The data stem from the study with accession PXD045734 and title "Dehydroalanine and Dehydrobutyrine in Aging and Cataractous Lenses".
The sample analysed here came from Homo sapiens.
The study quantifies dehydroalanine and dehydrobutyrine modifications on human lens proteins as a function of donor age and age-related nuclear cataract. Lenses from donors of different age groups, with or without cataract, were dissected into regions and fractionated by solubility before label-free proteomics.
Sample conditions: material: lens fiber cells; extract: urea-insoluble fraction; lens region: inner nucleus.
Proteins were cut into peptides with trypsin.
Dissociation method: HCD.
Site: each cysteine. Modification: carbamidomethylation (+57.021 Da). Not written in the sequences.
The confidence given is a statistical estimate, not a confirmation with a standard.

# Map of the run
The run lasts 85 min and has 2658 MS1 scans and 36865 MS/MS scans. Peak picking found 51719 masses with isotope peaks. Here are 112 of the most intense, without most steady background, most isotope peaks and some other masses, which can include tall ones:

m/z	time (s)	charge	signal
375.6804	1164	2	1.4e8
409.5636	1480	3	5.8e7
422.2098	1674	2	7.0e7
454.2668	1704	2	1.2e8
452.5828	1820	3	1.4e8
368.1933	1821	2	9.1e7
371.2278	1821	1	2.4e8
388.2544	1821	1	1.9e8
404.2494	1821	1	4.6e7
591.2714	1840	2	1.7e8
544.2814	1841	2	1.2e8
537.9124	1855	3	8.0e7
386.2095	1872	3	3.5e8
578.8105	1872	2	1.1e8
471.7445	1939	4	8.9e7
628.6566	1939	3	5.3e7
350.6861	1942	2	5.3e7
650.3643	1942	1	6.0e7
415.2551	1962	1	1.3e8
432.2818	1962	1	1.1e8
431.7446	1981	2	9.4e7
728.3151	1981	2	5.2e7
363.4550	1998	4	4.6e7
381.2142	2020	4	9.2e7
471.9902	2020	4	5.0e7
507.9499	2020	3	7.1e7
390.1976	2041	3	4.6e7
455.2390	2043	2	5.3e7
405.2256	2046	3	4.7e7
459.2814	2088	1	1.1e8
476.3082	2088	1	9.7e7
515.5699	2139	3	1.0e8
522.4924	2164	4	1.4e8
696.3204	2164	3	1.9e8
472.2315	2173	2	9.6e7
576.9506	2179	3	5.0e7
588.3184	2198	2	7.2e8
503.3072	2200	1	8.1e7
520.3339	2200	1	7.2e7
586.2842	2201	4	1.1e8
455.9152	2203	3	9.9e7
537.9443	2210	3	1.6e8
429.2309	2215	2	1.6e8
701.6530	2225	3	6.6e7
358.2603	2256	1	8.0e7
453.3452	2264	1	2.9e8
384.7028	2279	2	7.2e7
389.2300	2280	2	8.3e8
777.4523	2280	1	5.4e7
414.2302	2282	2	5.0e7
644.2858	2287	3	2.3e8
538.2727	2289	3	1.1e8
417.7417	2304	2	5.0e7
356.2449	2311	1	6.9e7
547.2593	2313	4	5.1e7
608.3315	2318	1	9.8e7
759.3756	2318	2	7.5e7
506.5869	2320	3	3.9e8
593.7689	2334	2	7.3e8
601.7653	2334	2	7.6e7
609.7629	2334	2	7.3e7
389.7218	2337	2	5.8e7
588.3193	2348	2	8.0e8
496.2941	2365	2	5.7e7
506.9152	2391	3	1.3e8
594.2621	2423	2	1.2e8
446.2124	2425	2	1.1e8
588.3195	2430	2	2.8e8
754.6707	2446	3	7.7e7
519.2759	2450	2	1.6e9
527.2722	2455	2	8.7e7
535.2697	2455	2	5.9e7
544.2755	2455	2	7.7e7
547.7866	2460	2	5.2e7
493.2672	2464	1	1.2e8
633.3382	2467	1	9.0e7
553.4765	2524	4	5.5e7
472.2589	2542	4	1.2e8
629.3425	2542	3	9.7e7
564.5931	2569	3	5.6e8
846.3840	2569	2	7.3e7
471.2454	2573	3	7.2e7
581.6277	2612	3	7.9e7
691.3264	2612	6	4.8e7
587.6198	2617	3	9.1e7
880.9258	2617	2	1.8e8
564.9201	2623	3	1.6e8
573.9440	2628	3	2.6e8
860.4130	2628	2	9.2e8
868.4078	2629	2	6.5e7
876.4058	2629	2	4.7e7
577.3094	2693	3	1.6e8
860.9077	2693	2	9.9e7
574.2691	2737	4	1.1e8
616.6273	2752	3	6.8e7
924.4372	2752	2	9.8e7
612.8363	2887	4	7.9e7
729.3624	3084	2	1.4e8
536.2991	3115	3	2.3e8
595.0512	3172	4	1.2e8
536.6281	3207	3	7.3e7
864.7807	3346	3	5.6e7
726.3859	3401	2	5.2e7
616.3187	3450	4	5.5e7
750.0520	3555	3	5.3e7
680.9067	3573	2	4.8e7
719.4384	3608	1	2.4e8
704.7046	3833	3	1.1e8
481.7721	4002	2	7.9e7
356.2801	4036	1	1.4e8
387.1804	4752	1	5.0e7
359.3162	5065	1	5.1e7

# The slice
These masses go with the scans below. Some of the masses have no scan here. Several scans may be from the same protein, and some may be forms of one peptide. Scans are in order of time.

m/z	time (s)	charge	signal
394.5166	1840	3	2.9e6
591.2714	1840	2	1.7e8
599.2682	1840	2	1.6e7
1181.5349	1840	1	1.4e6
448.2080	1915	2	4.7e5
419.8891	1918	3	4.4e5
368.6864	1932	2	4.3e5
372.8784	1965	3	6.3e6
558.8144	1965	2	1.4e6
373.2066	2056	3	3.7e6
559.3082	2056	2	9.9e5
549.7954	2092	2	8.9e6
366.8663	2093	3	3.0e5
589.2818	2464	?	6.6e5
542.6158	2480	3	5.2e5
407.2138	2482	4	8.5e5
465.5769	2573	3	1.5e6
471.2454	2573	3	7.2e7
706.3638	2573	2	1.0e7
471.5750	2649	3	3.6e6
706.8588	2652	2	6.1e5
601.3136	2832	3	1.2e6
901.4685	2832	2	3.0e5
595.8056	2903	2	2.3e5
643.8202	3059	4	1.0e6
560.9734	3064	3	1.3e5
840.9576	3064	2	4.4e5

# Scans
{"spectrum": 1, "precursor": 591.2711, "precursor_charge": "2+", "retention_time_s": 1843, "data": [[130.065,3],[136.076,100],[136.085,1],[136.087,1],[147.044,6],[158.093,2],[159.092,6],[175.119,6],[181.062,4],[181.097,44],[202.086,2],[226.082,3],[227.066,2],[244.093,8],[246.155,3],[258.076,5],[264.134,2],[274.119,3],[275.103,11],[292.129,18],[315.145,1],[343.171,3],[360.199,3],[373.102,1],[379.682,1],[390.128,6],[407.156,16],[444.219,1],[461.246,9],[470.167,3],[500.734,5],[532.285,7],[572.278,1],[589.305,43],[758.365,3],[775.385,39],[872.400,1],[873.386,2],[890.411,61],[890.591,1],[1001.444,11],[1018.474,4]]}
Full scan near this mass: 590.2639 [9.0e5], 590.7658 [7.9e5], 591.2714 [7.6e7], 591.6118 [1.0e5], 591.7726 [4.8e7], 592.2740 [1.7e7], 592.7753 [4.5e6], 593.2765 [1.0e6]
Assignments: imm(Y) 136.08, y8 890.41, y6 589.31, y7 775.39, b2 292.13, b3 407.16, b2-NH3 275.10, y9-NH3 1001.44, y4 461.25, int. QD 244.09, y5 532.29, y1 175.12, imm(W) 159.09, b3-NH3 390.13, y9-H2O(2+) 500.73, y9 1018.47, y3 360.20, y3-NH3 343.17, y2 246.16, b2-H2O 274.12, y8-NH3 873.39, y1-NH3 158.09, a2 264.13, y6-NH3 572.28, y4-NH3 444.22, y8-H2O 872.40, int. WGA 315.15, y7-NH3(2+) 379.68
First choice: YQDWGATNAR (99%)

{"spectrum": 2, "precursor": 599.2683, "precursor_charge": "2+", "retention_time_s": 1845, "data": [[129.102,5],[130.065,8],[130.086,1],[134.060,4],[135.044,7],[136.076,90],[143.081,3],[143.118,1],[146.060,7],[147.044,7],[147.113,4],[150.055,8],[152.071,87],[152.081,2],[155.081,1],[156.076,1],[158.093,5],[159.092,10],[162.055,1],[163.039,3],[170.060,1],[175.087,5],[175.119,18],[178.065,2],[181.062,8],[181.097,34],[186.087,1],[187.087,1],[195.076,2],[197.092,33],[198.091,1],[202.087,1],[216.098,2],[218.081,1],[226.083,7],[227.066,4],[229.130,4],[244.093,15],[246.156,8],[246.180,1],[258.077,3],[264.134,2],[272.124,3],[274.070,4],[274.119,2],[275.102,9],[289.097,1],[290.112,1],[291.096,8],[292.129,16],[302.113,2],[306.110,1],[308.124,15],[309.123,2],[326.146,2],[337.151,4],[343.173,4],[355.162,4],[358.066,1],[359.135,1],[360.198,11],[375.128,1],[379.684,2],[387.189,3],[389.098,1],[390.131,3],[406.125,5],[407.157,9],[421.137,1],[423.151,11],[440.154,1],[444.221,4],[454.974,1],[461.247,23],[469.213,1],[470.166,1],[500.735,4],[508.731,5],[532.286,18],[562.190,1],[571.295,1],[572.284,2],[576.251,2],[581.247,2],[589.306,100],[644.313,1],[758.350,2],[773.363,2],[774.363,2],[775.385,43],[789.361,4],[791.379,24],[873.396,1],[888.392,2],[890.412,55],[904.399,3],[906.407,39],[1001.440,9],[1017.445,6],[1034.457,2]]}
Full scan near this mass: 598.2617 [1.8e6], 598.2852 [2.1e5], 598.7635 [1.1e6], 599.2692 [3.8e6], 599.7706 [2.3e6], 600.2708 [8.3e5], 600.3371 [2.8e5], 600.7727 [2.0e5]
Relative to scan 1, this peptide measures about 15.99 Da heavier. The peaks in common include that scan's b2, b3, y1, y2, y3, y4, y5 and y6. Moved by the same mass: that scan's y7 to 791.38, y8 to 906.41, y9 to 1034.46.
Assignments: y6 589.31, imm(Y) 136.08, y8 906.41, y7 791.38, y4 461.25, y1 175.12, y5 532.29, b2 292.13, int. QD 244.09, y3 360.20, imm(W) 159.09, b3 407.16, b2-NH3 275.10, y2 246.16, y9-NH3 1017.45, y1-NH3 158.09, y9-H2O(2+) 508.73, y4-NH3 444.22, y3-NH3 343.17, y2-NH3 229.13, b3-NH3 390.13, y7-H2O(2+) 387.19, y6-NH3 572.28, y7-H2O 773.36, y9 1034.46, b2-H2O 274.12, y8-H2O 888.39, a2 264.13, int. TN 216.10, y6-H2O 571.30, int. NA 186.09, int. DW(ox)G 375.13
First choice: YQDW(ox)GATNAR (70%)

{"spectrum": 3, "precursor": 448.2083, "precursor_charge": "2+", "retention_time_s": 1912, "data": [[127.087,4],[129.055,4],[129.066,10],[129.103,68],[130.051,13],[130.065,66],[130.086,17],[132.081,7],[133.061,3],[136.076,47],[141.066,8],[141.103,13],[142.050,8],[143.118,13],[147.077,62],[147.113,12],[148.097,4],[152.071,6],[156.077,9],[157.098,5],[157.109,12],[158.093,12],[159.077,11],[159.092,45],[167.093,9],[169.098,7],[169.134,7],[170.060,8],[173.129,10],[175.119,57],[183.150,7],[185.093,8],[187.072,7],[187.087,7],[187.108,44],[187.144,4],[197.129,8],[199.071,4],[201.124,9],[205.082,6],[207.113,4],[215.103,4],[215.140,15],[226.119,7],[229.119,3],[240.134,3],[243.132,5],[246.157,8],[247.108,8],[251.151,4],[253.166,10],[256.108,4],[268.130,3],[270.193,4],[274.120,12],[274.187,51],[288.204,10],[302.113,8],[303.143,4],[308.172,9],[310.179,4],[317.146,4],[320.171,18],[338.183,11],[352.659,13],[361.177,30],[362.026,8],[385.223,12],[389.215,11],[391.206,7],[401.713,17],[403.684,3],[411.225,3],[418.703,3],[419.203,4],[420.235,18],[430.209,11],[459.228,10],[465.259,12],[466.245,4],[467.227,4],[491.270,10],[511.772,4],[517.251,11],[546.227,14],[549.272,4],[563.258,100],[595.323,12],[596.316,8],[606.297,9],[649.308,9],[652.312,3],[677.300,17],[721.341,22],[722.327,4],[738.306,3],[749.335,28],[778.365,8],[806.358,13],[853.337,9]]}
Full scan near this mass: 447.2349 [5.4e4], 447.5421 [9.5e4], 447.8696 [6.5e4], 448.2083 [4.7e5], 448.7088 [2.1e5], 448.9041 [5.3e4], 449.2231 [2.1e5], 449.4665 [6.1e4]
Assignments: b4 563.26, y2 147.08, imm(Y) 136.08, imm(W) 159.09, b5 749.34, a5 721.34, b2 320.17, a3 420.24, b4-NH3 546.23, b6 806.36, y2-H2O 129.07, a6 778.37, b2-NH3 303.14, b6(2+) 403.68
First choice: RYQDWGA (75%)

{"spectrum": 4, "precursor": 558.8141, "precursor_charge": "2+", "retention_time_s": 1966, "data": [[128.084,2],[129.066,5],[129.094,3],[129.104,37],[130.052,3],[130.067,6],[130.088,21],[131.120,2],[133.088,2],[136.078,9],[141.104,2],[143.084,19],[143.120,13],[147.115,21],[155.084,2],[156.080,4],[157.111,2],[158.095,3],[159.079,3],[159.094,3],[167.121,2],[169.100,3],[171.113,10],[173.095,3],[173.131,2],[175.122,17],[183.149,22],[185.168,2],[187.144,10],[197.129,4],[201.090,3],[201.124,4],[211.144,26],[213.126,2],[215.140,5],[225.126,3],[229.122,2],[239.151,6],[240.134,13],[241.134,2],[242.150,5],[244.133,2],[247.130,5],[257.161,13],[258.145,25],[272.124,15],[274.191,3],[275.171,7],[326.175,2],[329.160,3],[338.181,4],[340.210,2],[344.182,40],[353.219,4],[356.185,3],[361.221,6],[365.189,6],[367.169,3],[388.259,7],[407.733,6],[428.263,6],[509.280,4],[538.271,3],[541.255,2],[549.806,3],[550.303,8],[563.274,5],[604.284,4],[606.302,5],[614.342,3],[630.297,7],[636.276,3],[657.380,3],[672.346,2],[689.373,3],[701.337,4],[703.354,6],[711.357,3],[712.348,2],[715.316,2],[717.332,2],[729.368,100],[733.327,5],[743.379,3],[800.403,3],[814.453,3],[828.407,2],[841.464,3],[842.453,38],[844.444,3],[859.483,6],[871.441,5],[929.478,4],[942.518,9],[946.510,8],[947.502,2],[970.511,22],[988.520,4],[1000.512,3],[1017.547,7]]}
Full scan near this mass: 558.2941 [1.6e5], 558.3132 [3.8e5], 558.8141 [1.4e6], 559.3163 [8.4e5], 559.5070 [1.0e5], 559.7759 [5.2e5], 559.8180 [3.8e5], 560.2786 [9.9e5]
Assignments: b6 729.37, b7 842.45, y2-NH3 258.15, b8 970.51, y1 147.12, y1-NH3 130.09, y2-H2O 257.16, a2 143.12, b2 171.11, a8 942.52, y7 946.51, parent-NH3(2+) 550.30, y3 388.26, y8 1017.55, y2 275.17, b4 428.26, b6(2+) 365.19, int. IQ 242.15, y8(2+) 509.28, y7-NH3 929.48, y8-NH3 1000.51, parent-H2O(2+) 549.81, b6-H2O 711.36, b5 614.34, b6-H2O(2+) 356.19, imm(W) 159.09, a7 814.45, b6-NH3 712.35
First choice: VATRWDIQK (99%)

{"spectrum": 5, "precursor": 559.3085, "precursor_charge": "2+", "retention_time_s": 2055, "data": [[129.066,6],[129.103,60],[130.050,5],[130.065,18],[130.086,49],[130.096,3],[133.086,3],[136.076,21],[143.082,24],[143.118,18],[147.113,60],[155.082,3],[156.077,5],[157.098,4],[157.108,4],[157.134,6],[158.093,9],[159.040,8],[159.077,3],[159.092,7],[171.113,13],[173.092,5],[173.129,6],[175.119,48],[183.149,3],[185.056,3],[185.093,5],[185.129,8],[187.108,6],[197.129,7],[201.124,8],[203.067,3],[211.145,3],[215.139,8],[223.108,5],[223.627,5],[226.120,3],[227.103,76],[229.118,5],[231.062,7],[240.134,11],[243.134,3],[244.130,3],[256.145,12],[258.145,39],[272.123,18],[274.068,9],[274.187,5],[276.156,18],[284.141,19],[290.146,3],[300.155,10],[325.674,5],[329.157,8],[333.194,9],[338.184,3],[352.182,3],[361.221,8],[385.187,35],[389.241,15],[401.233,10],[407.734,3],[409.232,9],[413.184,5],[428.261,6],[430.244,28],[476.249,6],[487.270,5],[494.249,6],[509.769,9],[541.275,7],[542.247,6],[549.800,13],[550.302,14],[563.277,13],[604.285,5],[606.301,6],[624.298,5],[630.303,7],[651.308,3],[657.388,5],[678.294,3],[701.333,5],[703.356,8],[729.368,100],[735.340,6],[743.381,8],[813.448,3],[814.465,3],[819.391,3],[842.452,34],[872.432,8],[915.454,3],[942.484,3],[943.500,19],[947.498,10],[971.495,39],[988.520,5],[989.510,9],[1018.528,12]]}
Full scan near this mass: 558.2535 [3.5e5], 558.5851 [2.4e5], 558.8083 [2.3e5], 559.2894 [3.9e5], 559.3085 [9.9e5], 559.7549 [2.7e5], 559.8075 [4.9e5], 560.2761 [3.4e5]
Compared with scan 4, the neutral mass is about 0.99 Da heavier. Shared peaks include that scan's b2, b4, b6, b7 and y1. Shifted by that mass: that scan's b8 to 971.50, y2 to 276.16, y3 to 389.24, y7 to 947.50, y8 to 1018.53.
Assignments: b6 729.37, y1 147.11, y1-H2O 129.10, y1-NH3 130.09, y2-H2O 258.15, b8 971.50, b7 842.45, a8 943.50, a2 143.12, y2 276.16, y3 389.24, parent-H2O(2+) 550.30, b2 171.11, y8 1018.53, y7 947.50, y8(2+) 509.77, imm(W) 159.09, b4 428.26
First choice: VATRWDIQ(deam)K (99%)

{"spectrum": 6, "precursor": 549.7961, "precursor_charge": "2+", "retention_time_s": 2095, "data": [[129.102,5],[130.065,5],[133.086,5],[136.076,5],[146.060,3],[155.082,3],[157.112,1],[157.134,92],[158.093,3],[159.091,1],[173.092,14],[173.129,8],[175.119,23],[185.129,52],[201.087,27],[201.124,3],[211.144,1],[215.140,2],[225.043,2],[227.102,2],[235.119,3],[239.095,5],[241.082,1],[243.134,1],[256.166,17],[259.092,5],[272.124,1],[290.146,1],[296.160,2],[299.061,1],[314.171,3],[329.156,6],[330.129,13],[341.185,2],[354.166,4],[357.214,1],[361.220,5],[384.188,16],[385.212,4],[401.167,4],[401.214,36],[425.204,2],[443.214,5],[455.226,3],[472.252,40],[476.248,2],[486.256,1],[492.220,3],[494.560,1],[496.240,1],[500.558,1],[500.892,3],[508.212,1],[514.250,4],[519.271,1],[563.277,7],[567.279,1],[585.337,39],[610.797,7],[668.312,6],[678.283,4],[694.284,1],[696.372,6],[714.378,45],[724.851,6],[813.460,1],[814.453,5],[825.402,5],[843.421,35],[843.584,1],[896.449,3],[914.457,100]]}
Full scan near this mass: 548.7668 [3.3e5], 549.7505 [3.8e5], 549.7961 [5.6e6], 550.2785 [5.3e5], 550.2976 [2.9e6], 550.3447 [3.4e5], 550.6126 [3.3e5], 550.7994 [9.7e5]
Assignments: y8 914.46, a2 157.13, b2 185.13, y6 714.38, y4 472.25, y5 585.34, y3 401.21, y7 843.42, int. AE 201.09, y1 175.12, b3 256.17, y3-NH3 384.19, int. AE-CO 173.09, int. AEE 330.13, y6-H2O 696.37, int. EE 259.09, int. IAEE 443.21, b5 514.25, b4 385.21, int. IAE 314.17, y8-H2O 896.45, y4-NH3 455.23, y1-NH3 158.09, int. PE 227.10, int. EL-CO 215.14, int. IAE-H2O 296.16, a4 357.21, int. EE-H2O 241.08, a5 486.26, int. EL 243.13, b5-H2O 496.24
First choice: AIAEELAPER (99%)

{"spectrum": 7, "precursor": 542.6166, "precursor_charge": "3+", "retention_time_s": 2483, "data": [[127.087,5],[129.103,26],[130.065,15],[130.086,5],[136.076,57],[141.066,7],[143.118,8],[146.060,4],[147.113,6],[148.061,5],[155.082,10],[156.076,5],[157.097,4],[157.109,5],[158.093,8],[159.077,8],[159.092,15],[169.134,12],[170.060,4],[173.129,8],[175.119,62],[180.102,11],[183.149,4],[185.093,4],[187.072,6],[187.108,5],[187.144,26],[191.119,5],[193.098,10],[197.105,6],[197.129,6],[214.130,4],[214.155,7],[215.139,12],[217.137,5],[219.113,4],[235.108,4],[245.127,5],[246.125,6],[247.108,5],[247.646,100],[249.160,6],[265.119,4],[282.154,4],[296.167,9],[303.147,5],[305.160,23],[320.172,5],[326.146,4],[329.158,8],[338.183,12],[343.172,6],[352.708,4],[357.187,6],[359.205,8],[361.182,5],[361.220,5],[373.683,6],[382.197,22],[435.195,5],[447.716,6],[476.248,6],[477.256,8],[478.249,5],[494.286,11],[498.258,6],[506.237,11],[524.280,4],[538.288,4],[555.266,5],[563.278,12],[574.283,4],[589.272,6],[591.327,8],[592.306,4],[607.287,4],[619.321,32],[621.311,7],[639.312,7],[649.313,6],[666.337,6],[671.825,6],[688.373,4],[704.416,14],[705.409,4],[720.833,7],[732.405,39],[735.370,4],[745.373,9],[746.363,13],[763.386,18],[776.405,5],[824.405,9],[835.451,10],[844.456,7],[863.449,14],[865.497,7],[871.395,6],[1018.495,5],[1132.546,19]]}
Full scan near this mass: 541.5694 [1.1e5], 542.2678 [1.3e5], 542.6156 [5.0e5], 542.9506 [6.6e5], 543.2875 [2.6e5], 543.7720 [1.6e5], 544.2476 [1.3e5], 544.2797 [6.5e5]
Assignments: y3(2+) 247.65, y1 175.12, imm(Y) 136.08, b6 732.41, b5 619.32, y4(2+) 305.16, y6(2+) 382.20, b10 1132.55, y6 763.39, b7 863.45, y6-NH3 746.36, b4 506.24, y3 494.29, int. PG 155.08, a7 835.45, y6-H2O 745.37, a5 591.33, y3-NH3 477.26, y1-NH3 158.09, int. PGDYR 589.27, b2-NH3 197.11, y7(2+) 447.72, y5 666.34, y5-NH3 649.31, y6-NH3(2+) 373.68, b3 343.17, int. PG-CO 127.09, y1-H2O 157.11, int. YR 320.17, b3-NH3 326.15, b2 214.13
First choice: GRQ(deam)YLLMPGDYRR (99%)

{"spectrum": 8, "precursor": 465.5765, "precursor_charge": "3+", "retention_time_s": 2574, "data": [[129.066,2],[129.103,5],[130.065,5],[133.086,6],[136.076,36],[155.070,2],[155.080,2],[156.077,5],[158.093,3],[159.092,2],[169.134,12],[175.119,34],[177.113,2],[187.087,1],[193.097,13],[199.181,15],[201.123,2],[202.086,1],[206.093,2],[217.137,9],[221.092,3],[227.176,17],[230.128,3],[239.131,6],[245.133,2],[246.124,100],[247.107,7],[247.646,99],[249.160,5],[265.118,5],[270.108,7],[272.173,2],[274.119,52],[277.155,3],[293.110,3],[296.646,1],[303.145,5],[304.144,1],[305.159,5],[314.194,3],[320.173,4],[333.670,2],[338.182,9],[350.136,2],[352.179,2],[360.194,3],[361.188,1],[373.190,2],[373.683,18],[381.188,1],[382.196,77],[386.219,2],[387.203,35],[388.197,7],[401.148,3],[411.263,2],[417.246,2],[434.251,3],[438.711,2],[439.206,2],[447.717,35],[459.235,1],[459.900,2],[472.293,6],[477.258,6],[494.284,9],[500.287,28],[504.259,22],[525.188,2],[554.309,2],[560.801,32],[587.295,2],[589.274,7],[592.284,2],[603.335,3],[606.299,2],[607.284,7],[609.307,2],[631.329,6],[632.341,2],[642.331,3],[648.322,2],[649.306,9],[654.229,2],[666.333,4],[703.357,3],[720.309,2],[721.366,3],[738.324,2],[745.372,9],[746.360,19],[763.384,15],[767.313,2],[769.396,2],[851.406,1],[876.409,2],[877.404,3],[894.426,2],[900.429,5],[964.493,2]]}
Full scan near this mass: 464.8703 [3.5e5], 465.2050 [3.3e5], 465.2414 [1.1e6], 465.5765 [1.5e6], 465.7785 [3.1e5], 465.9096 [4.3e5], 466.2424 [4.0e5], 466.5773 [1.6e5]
Relative to scan 7, this peptide measures about 231.12 Da lighter. Recurring here: scan 7's y1, y3, y3(2+), y4(2+), y5, y6, y6(2+) and y7(2+).
Assignments: y3(2+) 247.65, y6(2+) 382.20, imm(Y) 136.08, y7(2+) 447.72, y1 175.12, y9(2+) 560.80, y8(2+) 504.26, y6-NH3 746.36, y6-NH3(2+) 373.68, int. LL 227.18, int. LL-CO 199.18, y6 763.38, y5-NH3 649.31, y6-H2O 745.37, int. LM-CO 217.14, y3 494.28, int. PGD 270.11, a2 247.11, int. PGDYR 589.27, y3-NH3 477.26, y3-NH3(2+) 239.13, y4(2+) 305.16, int. YL-CO 249.16, y5 666.33, int. YR 320.17, int. YL 277.16, int. MPGD 401.15, a3 360.19, y10(2+) 642.33, y7-NH3 877.40, y2-NH3 314.19, y1-NH3 158.09, y7 894.43, y4-NH3 592.28, y7-NH3(2+) 439.21, int. LM 245.13, y4 609.31, y5(2+) 333.67, y5-H2O 648.32, y7-H2O(2+) 438.71, int. PG 155.08, y6-H2O(2+) 373.19, y7-H2O 876.41, y4-NH3(2+) 296.65
First choice: (pyro)-QYLLMPGDYRR (90%)

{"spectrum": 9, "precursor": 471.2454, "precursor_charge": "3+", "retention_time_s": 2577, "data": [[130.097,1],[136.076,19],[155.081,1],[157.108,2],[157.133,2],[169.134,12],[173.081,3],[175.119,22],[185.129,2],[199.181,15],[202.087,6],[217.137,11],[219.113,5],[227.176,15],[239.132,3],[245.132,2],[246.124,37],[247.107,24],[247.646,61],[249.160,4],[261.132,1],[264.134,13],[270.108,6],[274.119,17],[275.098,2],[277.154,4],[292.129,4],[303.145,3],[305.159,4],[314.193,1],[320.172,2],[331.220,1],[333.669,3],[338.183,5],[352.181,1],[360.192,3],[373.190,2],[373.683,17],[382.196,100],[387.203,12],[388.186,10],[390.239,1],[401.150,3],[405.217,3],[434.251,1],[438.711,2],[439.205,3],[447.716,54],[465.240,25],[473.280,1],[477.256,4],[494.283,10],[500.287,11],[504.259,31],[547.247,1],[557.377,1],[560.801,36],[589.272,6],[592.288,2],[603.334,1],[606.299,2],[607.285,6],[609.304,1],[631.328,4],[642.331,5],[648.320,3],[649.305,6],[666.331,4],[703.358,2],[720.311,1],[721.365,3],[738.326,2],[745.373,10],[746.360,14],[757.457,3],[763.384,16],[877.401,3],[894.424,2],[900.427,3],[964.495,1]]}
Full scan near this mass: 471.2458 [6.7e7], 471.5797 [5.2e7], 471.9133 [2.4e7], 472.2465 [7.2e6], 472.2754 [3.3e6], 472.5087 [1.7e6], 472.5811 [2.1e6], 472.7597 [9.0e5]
Relative to scan 8, the neutral mass is about 17.01 Da heavier. The peaks in common include scan 8's y5(2+), y6, y6(2+), y7, y7(2+), y8(2+), y9(2+) and y10(2+).
Assignments: y6(2+) 382.20, y3(2+) 247.65, y7(2+) 447.72, y9(2+) 560.80, y8(2+) 504.26, parent-H2O(3+) 465.24, y1 175.12, imm(Y) 136.08, b2-H2O 274.12, y6-NH3(2+) 373.68, y6 763.38, int. LL 227.18, int. LL-CO 199.18, y6-NH3 746.36, a2 264.13, b3-H2O 387.20, int. LM-CO 217.14, b4-H2O 500.29, y3 494.28, b3-NH3 388.19, y6-H2O 745.37, y5-NH3 649.31, int. PGD 270.11, int. PGDYR 589.27, y10(2+) 642.33, b5-H2O 631.33, int. YL 277.15, b2 292.13, y3-NH3 477.26, int. YL-CO 249.16, y4(2+) 305.16, y5 666.33, y3-NH3(2+) 239.13, y5(2+) 333.67, b8-H2O 900.43, y7-NH3(2+) 439.21, int. MPGD 401.15, y7-NH3 877.40, b3 405.22, y5-H2O 648.32, y7 894.42, y4-NH3 592.29, y7-H2O(2+) 438.71, int. LM 245.13, int. YR 320.17, y1-H2O 157.11, y6-H2O(2+) 373.19, int. YLL 390.24, y2-NH3 314.19, y2 331.22, int. PG 155.08, y4 609.30
First choice: QYLLMPGDYRR (99%)

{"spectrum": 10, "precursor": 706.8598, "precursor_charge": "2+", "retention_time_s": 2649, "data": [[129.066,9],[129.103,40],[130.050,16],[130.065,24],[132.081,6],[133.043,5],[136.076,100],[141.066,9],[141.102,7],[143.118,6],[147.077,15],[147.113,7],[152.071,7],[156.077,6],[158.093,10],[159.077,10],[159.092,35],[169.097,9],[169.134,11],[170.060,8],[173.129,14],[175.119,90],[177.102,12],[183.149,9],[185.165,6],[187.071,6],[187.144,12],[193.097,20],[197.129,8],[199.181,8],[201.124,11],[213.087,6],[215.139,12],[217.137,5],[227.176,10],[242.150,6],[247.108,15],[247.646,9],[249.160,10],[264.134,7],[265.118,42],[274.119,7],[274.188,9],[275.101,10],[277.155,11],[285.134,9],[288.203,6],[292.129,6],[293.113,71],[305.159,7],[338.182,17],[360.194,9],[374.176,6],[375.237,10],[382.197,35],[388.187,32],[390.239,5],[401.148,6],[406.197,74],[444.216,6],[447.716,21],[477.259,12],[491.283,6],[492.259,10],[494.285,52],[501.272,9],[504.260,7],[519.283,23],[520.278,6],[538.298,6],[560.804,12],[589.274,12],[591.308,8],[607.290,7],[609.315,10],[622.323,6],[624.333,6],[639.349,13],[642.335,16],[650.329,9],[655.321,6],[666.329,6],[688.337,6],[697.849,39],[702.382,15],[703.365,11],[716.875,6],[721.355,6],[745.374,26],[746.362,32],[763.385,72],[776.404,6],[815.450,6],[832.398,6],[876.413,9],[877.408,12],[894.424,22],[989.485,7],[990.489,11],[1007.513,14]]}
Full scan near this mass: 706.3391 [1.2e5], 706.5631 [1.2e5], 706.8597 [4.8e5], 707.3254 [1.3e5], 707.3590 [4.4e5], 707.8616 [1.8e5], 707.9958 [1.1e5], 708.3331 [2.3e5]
Compared with scan 9, the neutral mass is about 0.99 Da heavier. The peaks in common include scan 9's y5, y6, y6(2+), y7, y7(2+), y8(2+), y9(2+) and y10(2+). Shifted by that mass: that scan's b2 to 293.11, b3 to 406.20.
Assignments: imm(Y) 136.08, y1 175.12, b3 406.20, y6 763.39, b2 293.11, y3 494.29, a2 265.12, parent-H2O(2+) 697.85, y6(2+) 382.20, y6-NH3 746.36, b3-H2O 388.19, y6-H2O 745.37, b4 519.28, y7 894.42, y7(2+) 447.72, y10(2+) 642.34, y8 1007.51, int. PGDYR 589.27, y9(2+) 560.80, y7-NH3 877.41, y3-NH3 477.26, int. YL 277.16, y8-NH3 990.49, int. YL-CO 249.16, int. LL 227.18, y1-NH3 158.09, y4 609.32, b2-H2O 275.10, b4-H2O 501.27, b5 650.33, y7-H2O 876.41, y4-H2O 591.31, int. LL-CO 199.18, y8(2+) 504.26, y5 666.33, int. MPGD 401.15, int. YLL 390.24
First choice: Q(deam)YLLMPGDYRR (98%)

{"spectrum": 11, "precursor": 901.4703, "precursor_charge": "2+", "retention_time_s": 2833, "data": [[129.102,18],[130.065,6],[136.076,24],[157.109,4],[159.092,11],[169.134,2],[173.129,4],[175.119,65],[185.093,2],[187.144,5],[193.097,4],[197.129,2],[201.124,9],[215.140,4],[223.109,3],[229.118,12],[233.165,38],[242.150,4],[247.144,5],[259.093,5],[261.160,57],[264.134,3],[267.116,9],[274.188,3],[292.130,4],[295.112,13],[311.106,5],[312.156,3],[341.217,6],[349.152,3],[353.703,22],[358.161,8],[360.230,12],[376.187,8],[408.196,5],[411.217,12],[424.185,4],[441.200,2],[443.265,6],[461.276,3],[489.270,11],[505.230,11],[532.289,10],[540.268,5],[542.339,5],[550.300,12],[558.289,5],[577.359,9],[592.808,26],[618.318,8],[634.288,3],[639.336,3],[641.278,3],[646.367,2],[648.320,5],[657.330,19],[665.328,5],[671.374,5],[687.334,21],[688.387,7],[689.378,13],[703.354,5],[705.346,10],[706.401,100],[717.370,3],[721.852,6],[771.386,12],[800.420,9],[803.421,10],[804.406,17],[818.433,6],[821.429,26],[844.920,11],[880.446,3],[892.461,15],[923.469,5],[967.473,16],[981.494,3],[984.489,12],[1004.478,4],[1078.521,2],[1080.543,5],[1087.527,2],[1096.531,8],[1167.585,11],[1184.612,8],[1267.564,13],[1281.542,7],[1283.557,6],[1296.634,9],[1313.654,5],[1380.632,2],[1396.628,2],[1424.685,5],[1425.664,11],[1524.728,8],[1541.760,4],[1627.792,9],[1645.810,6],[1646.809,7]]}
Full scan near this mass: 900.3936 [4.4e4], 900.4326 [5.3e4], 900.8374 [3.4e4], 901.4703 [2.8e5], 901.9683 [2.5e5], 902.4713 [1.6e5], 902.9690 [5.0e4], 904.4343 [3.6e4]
Assignments: y5 706.40, y1 175.12, b2 261.16, a2 233.17, y6 821.43, y9(2+) 592.81, imm(Y) 136.08, b6-H2O 687.33, y10(2+) 657.33, y6-NH3 804.41, y7-NH3 967.47, parent-H2O(2+) 892.46, y5-NH3 689.38, b3 360.23, int. VE 229.12, y7 984.49, y12(2+) 771.39, y13(2+) 844.92, y11-NH3 1425.66, y9-NH3 1167.59, int. FVEE 505.23, b4 489.27, int. EFVR 532.29, b6 705.35, y6-H2O 803.42, b7-H2O 800.42, b13 1627.79, y4 577.36, y10-NH3 1296.63, int. SI 201.12, b9 1096.53, int. VEE 358.16, b5 618.32, y9 1184.61, y12-NH3 1524.73, int. FVE 376.19, y5-H2O 688.39, y11(2+) 721.85, b7 818.43, int. EE 259.09, y8-NH3 1080.54, y10 1313.65, y11-H2O 1424.69, int. FV 247.14, y10-H2O(2+) 648.32, int. SI-CO 173.13, y12 1541.76, y1-H2O 157.11, b8 981.49, a4 461.28, b9-H2O 1078.52
First choice: IFVEESIYDEFVRR (99%)

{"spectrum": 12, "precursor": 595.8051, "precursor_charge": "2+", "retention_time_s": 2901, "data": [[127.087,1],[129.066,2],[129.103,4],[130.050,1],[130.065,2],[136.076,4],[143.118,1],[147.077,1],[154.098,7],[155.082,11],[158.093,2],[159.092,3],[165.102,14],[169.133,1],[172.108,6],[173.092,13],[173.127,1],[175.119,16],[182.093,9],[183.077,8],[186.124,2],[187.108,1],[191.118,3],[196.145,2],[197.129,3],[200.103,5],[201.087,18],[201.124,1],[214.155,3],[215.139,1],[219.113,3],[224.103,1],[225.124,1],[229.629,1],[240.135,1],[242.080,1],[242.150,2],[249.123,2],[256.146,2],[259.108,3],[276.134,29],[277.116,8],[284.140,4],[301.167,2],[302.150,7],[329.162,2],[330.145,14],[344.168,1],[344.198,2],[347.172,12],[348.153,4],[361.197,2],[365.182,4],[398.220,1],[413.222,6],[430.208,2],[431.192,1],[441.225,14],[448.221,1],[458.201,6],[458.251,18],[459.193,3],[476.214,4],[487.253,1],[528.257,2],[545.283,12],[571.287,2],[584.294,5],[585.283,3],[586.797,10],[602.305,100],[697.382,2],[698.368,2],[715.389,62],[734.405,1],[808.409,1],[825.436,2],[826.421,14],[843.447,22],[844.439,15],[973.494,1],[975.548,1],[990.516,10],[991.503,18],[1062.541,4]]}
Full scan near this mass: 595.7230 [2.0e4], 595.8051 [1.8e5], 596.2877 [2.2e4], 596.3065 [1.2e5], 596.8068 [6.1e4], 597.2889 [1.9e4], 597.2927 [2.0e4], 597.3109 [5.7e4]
Assignments: y5 602.31, y6 715.39, y8 991.50, y3 458.25, y1 175.12, y7 844.44, y7-H2O 826.42, y3-NH3 441.23, b3-NH3 330.15, b3 347.17, y4 545.28, parent-H2O(2+) 586.80, b2-H2O 182.09, b2-NH3 183.08, a2 172.11, b4-H2O 458.20, y5-H2O 584.29, b2 200.10, int. AFQ(deam) 348.15, b4 476.21, int. PW 284.14, y9 1062.54, imm(W) 159.09, int. AF-CO 191.12, y5-NH3 585.28, b4-NH3 459.19, int. AF 219.11, y4-NH3 528.26, b3-H2O 329.16, int. PW-CO 256.15, b5-H2O 571.29, y6-NH3 698.37, y1-NH3 158.09, y2 361.20, y6-H2O 697.38, y8-H2O 973.49, a4 448.22, y2-NH3 344.17, y8-H2O(2+) 487.25
First choice: QAFQ(deam)IGSPWR (55%); else Q(deam)AFQIGSPWR (40%)
Localization is not certain.

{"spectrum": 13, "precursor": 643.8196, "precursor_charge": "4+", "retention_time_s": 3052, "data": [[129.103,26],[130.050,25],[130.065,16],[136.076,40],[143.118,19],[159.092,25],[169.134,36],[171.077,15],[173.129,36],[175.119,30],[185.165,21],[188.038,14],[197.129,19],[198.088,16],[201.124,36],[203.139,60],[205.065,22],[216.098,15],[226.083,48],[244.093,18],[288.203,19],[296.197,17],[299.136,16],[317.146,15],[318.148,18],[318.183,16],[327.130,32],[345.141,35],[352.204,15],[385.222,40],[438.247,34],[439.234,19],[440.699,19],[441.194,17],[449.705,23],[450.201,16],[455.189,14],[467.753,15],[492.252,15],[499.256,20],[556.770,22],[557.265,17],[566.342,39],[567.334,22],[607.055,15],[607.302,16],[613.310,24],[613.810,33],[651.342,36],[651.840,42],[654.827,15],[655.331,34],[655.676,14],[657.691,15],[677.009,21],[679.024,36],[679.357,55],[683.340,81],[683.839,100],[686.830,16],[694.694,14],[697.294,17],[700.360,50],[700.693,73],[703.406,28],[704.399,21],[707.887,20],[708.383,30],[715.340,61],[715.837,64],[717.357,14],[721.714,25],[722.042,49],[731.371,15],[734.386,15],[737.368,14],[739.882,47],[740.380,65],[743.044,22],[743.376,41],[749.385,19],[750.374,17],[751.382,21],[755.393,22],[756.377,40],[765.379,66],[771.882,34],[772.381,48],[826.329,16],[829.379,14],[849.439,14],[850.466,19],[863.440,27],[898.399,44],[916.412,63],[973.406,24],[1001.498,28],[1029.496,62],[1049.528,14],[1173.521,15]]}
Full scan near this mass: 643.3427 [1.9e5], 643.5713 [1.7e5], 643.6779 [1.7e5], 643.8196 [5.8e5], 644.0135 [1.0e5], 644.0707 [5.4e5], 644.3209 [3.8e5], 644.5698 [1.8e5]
Assignments: y11-CH4SO(2+) 683.84, y17(3+) 700.69, y12-CH4SO(2+) 740.38, y11(2+) 715.84, b8 916.41, b9 1029.50, y12(2+) 772.38, b2-H2O 226.08, b8-H2O 898.40, y18(3+) 743.38, imm(Y) 136.08, b3 345.14, y9(2+) 613.81, b3-H2O 327.13, y1 175.12, y14-H2O(2+) 863.44, b1 130.05, b8-H2O(2+) 449.71, y4 567.33, y5 704.40, y16(3+) 677.01, y3 439.23, b2 244.09, int. IGM(ox) 318.15, y8(2+) 557.27, b8-NH3(2+) 450.20, a2 216.10, a3 317.15, b7 829.38, b4-H2O 455.19, y8-CH4SO 1049.53
First choice: (ac)-SNTQAERSIIGM(ox)IDM(ox)FHKYTR (99%)

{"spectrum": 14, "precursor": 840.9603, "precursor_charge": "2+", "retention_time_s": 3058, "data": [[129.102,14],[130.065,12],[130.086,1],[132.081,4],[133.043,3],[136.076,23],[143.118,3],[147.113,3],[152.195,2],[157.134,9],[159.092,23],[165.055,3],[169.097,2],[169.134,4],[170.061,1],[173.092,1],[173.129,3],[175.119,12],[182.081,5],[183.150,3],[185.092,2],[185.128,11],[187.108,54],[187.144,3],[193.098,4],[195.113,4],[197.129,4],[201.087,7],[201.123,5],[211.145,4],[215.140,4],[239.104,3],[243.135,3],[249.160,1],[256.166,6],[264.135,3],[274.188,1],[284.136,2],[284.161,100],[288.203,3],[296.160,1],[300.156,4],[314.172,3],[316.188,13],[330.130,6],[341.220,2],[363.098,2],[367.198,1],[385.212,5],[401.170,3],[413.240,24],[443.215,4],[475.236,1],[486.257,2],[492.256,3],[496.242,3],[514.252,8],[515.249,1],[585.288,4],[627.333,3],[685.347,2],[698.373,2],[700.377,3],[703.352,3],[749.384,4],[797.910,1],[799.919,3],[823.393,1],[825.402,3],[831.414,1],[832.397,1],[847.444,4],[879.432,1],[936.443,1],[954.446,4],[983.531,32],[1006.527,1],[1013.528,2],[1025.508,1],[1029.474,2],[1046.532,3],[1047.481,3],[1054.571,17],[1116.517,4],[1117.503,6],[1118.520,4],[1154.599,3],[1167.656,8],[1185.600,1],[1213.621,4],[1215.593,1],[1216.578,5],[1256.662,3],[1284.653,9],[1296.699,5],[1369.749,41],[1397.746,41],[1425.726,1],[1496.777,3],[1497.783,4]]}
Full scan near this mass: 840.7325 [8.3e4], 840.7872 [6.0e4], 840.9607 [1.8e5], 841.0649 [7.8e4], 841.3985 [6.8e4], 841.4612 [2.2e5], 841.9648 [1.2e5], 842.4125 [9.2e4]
Relative to scan 6, the neutral mass is about 582.33 Da heavier. Recurring here: scan 6's b2, b3, b4 and b5. Moved by the same mass: scan 6's y3 to 983.53 (y9 here), y4 to 1054.57 (y10 here), y5 to 1167.66 (y11 here), y6 to 1296.70 (y12 here), y7 to 1425.73 (y13 here).
Assignments: y3 284.16, y2 187.11, b13 1397.75, a13 1369.75, y9 983.53, y10 1054.57, b2 185.13, a2 157.13, b12 1284.65, b5 514.25, y11 1167.66, int. AE 201.09, int. AEE 330.13, b3 256.17, b4 385.21, y12 1296.70, y14 M+1 1497.78, int. PP 195.11, int. LP 211.15, int. EL-CO 215.14, int. IAEE 443.22, int. PERGFL 700.38, a12 1256.66, b6 627.33, y14 1496.78, int. IAE 314.17, b5-H2O 496.24, int. LP-CO 183.15, int. EL 243.14, b7 698.37, y2-H2O 169.10, a5 486.26, b4-H2O 367.20, int. AE-CO 173.09, y13 1425.73, int. IAE-H2O 296.16
First choice: AIAEELAPERGFLPPA (99%)

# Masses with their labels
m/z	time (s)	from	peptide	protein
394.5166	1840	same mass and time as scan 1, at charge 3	YQDWGATNAR	CRYGD
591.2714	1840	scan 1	YQDWGATNAR	CRYGD
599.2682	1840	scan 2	YQDW(ox)GATNAR (uncertain)	CRYGD, if the peptide is right
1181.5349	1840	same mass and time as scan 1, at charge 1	YQDWGATNAR	CRYGD
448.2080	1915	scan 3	RYQDWGA (uncertain)	CRYGD, if the peptide is right
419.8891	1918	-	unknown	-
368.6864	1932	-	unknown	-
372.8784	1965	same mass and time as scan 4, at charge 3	VATRWDIQK	BHMT (or a close relative)
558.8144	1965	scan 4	VATRWDIQK	BHMT (or a close relative)
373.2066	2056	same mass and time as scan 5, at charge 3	VATRWDIQ(deam)K	BHMT (or a close relative)
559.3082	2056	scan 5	VATRWDIQ(deam)K	BHMT (or a close relative)
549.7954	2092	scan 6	AIAEELAPER	BHMT (or a close relative)
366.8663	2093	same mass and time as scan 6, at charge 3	AIAEELAPER	BHMT (or a close relative)
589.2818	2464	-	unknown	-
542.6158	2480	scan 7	GRQ(deam)YLLMPGDYRR	CRYGD
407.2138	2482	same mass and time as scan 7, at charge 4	GRQ(deam)YLLMPGDYRR	CRYGD
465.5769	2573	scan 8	(pyro)-QYLLMPGDYRR	CRYGD
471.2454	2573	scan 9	QYLLMPGDYRR	CRYGD
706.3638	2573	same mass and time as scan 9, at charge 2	QYLLMPGDYRR	CRYGD
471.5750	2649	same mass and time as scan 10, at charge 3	Q(deam)YLLMPGDYRR	CRYGD
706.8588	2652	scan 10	Q(deam)YLLMPGDYRR	CRYGD
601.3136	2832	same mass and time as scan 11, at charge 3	IFVEESIYDEFVRR	ALDH1A1
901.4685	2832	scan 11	IFVEESIYDEFVRR	ALDH1A1
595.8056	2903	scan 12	QAFQ(deam)IGSPWR (site uncertain)	ALDH1A1
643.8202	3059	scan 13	(ac)-SNTQAERSIIGM(ox)IDM(ox)FHKYTR	S100A7
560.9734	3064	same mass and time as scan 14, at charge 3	AIAEELAPERGFLPPA	BHMT (or a close relative)
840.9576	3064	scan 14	AIAEELAPERGFLPPA	BHMT (or a close relative)

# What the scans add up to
- Scans 1, 7, 8, 9 and 10: 3 peptides of Gamma-crystallin D (CRYGD, P07320). These scans cover residues 141-163 of its 174 residues. Scans 2 and 3 may belong here too.
- Scans 4, 5, 6 and 14: 3 peptides of Betaine--homocysteine S-methyltransferase 1 (BHMT, Q93088). These scans cover residues 275-283 and 309-324 of its 406 residues. Each could also come from a close relative.
- Scans 11 and 12: 2 peptides of Aldehyde dehydrogenase 1A1 (ALDH1A1, P00352). These scans cover residues 69-78 and 309-322 of its 501 residues.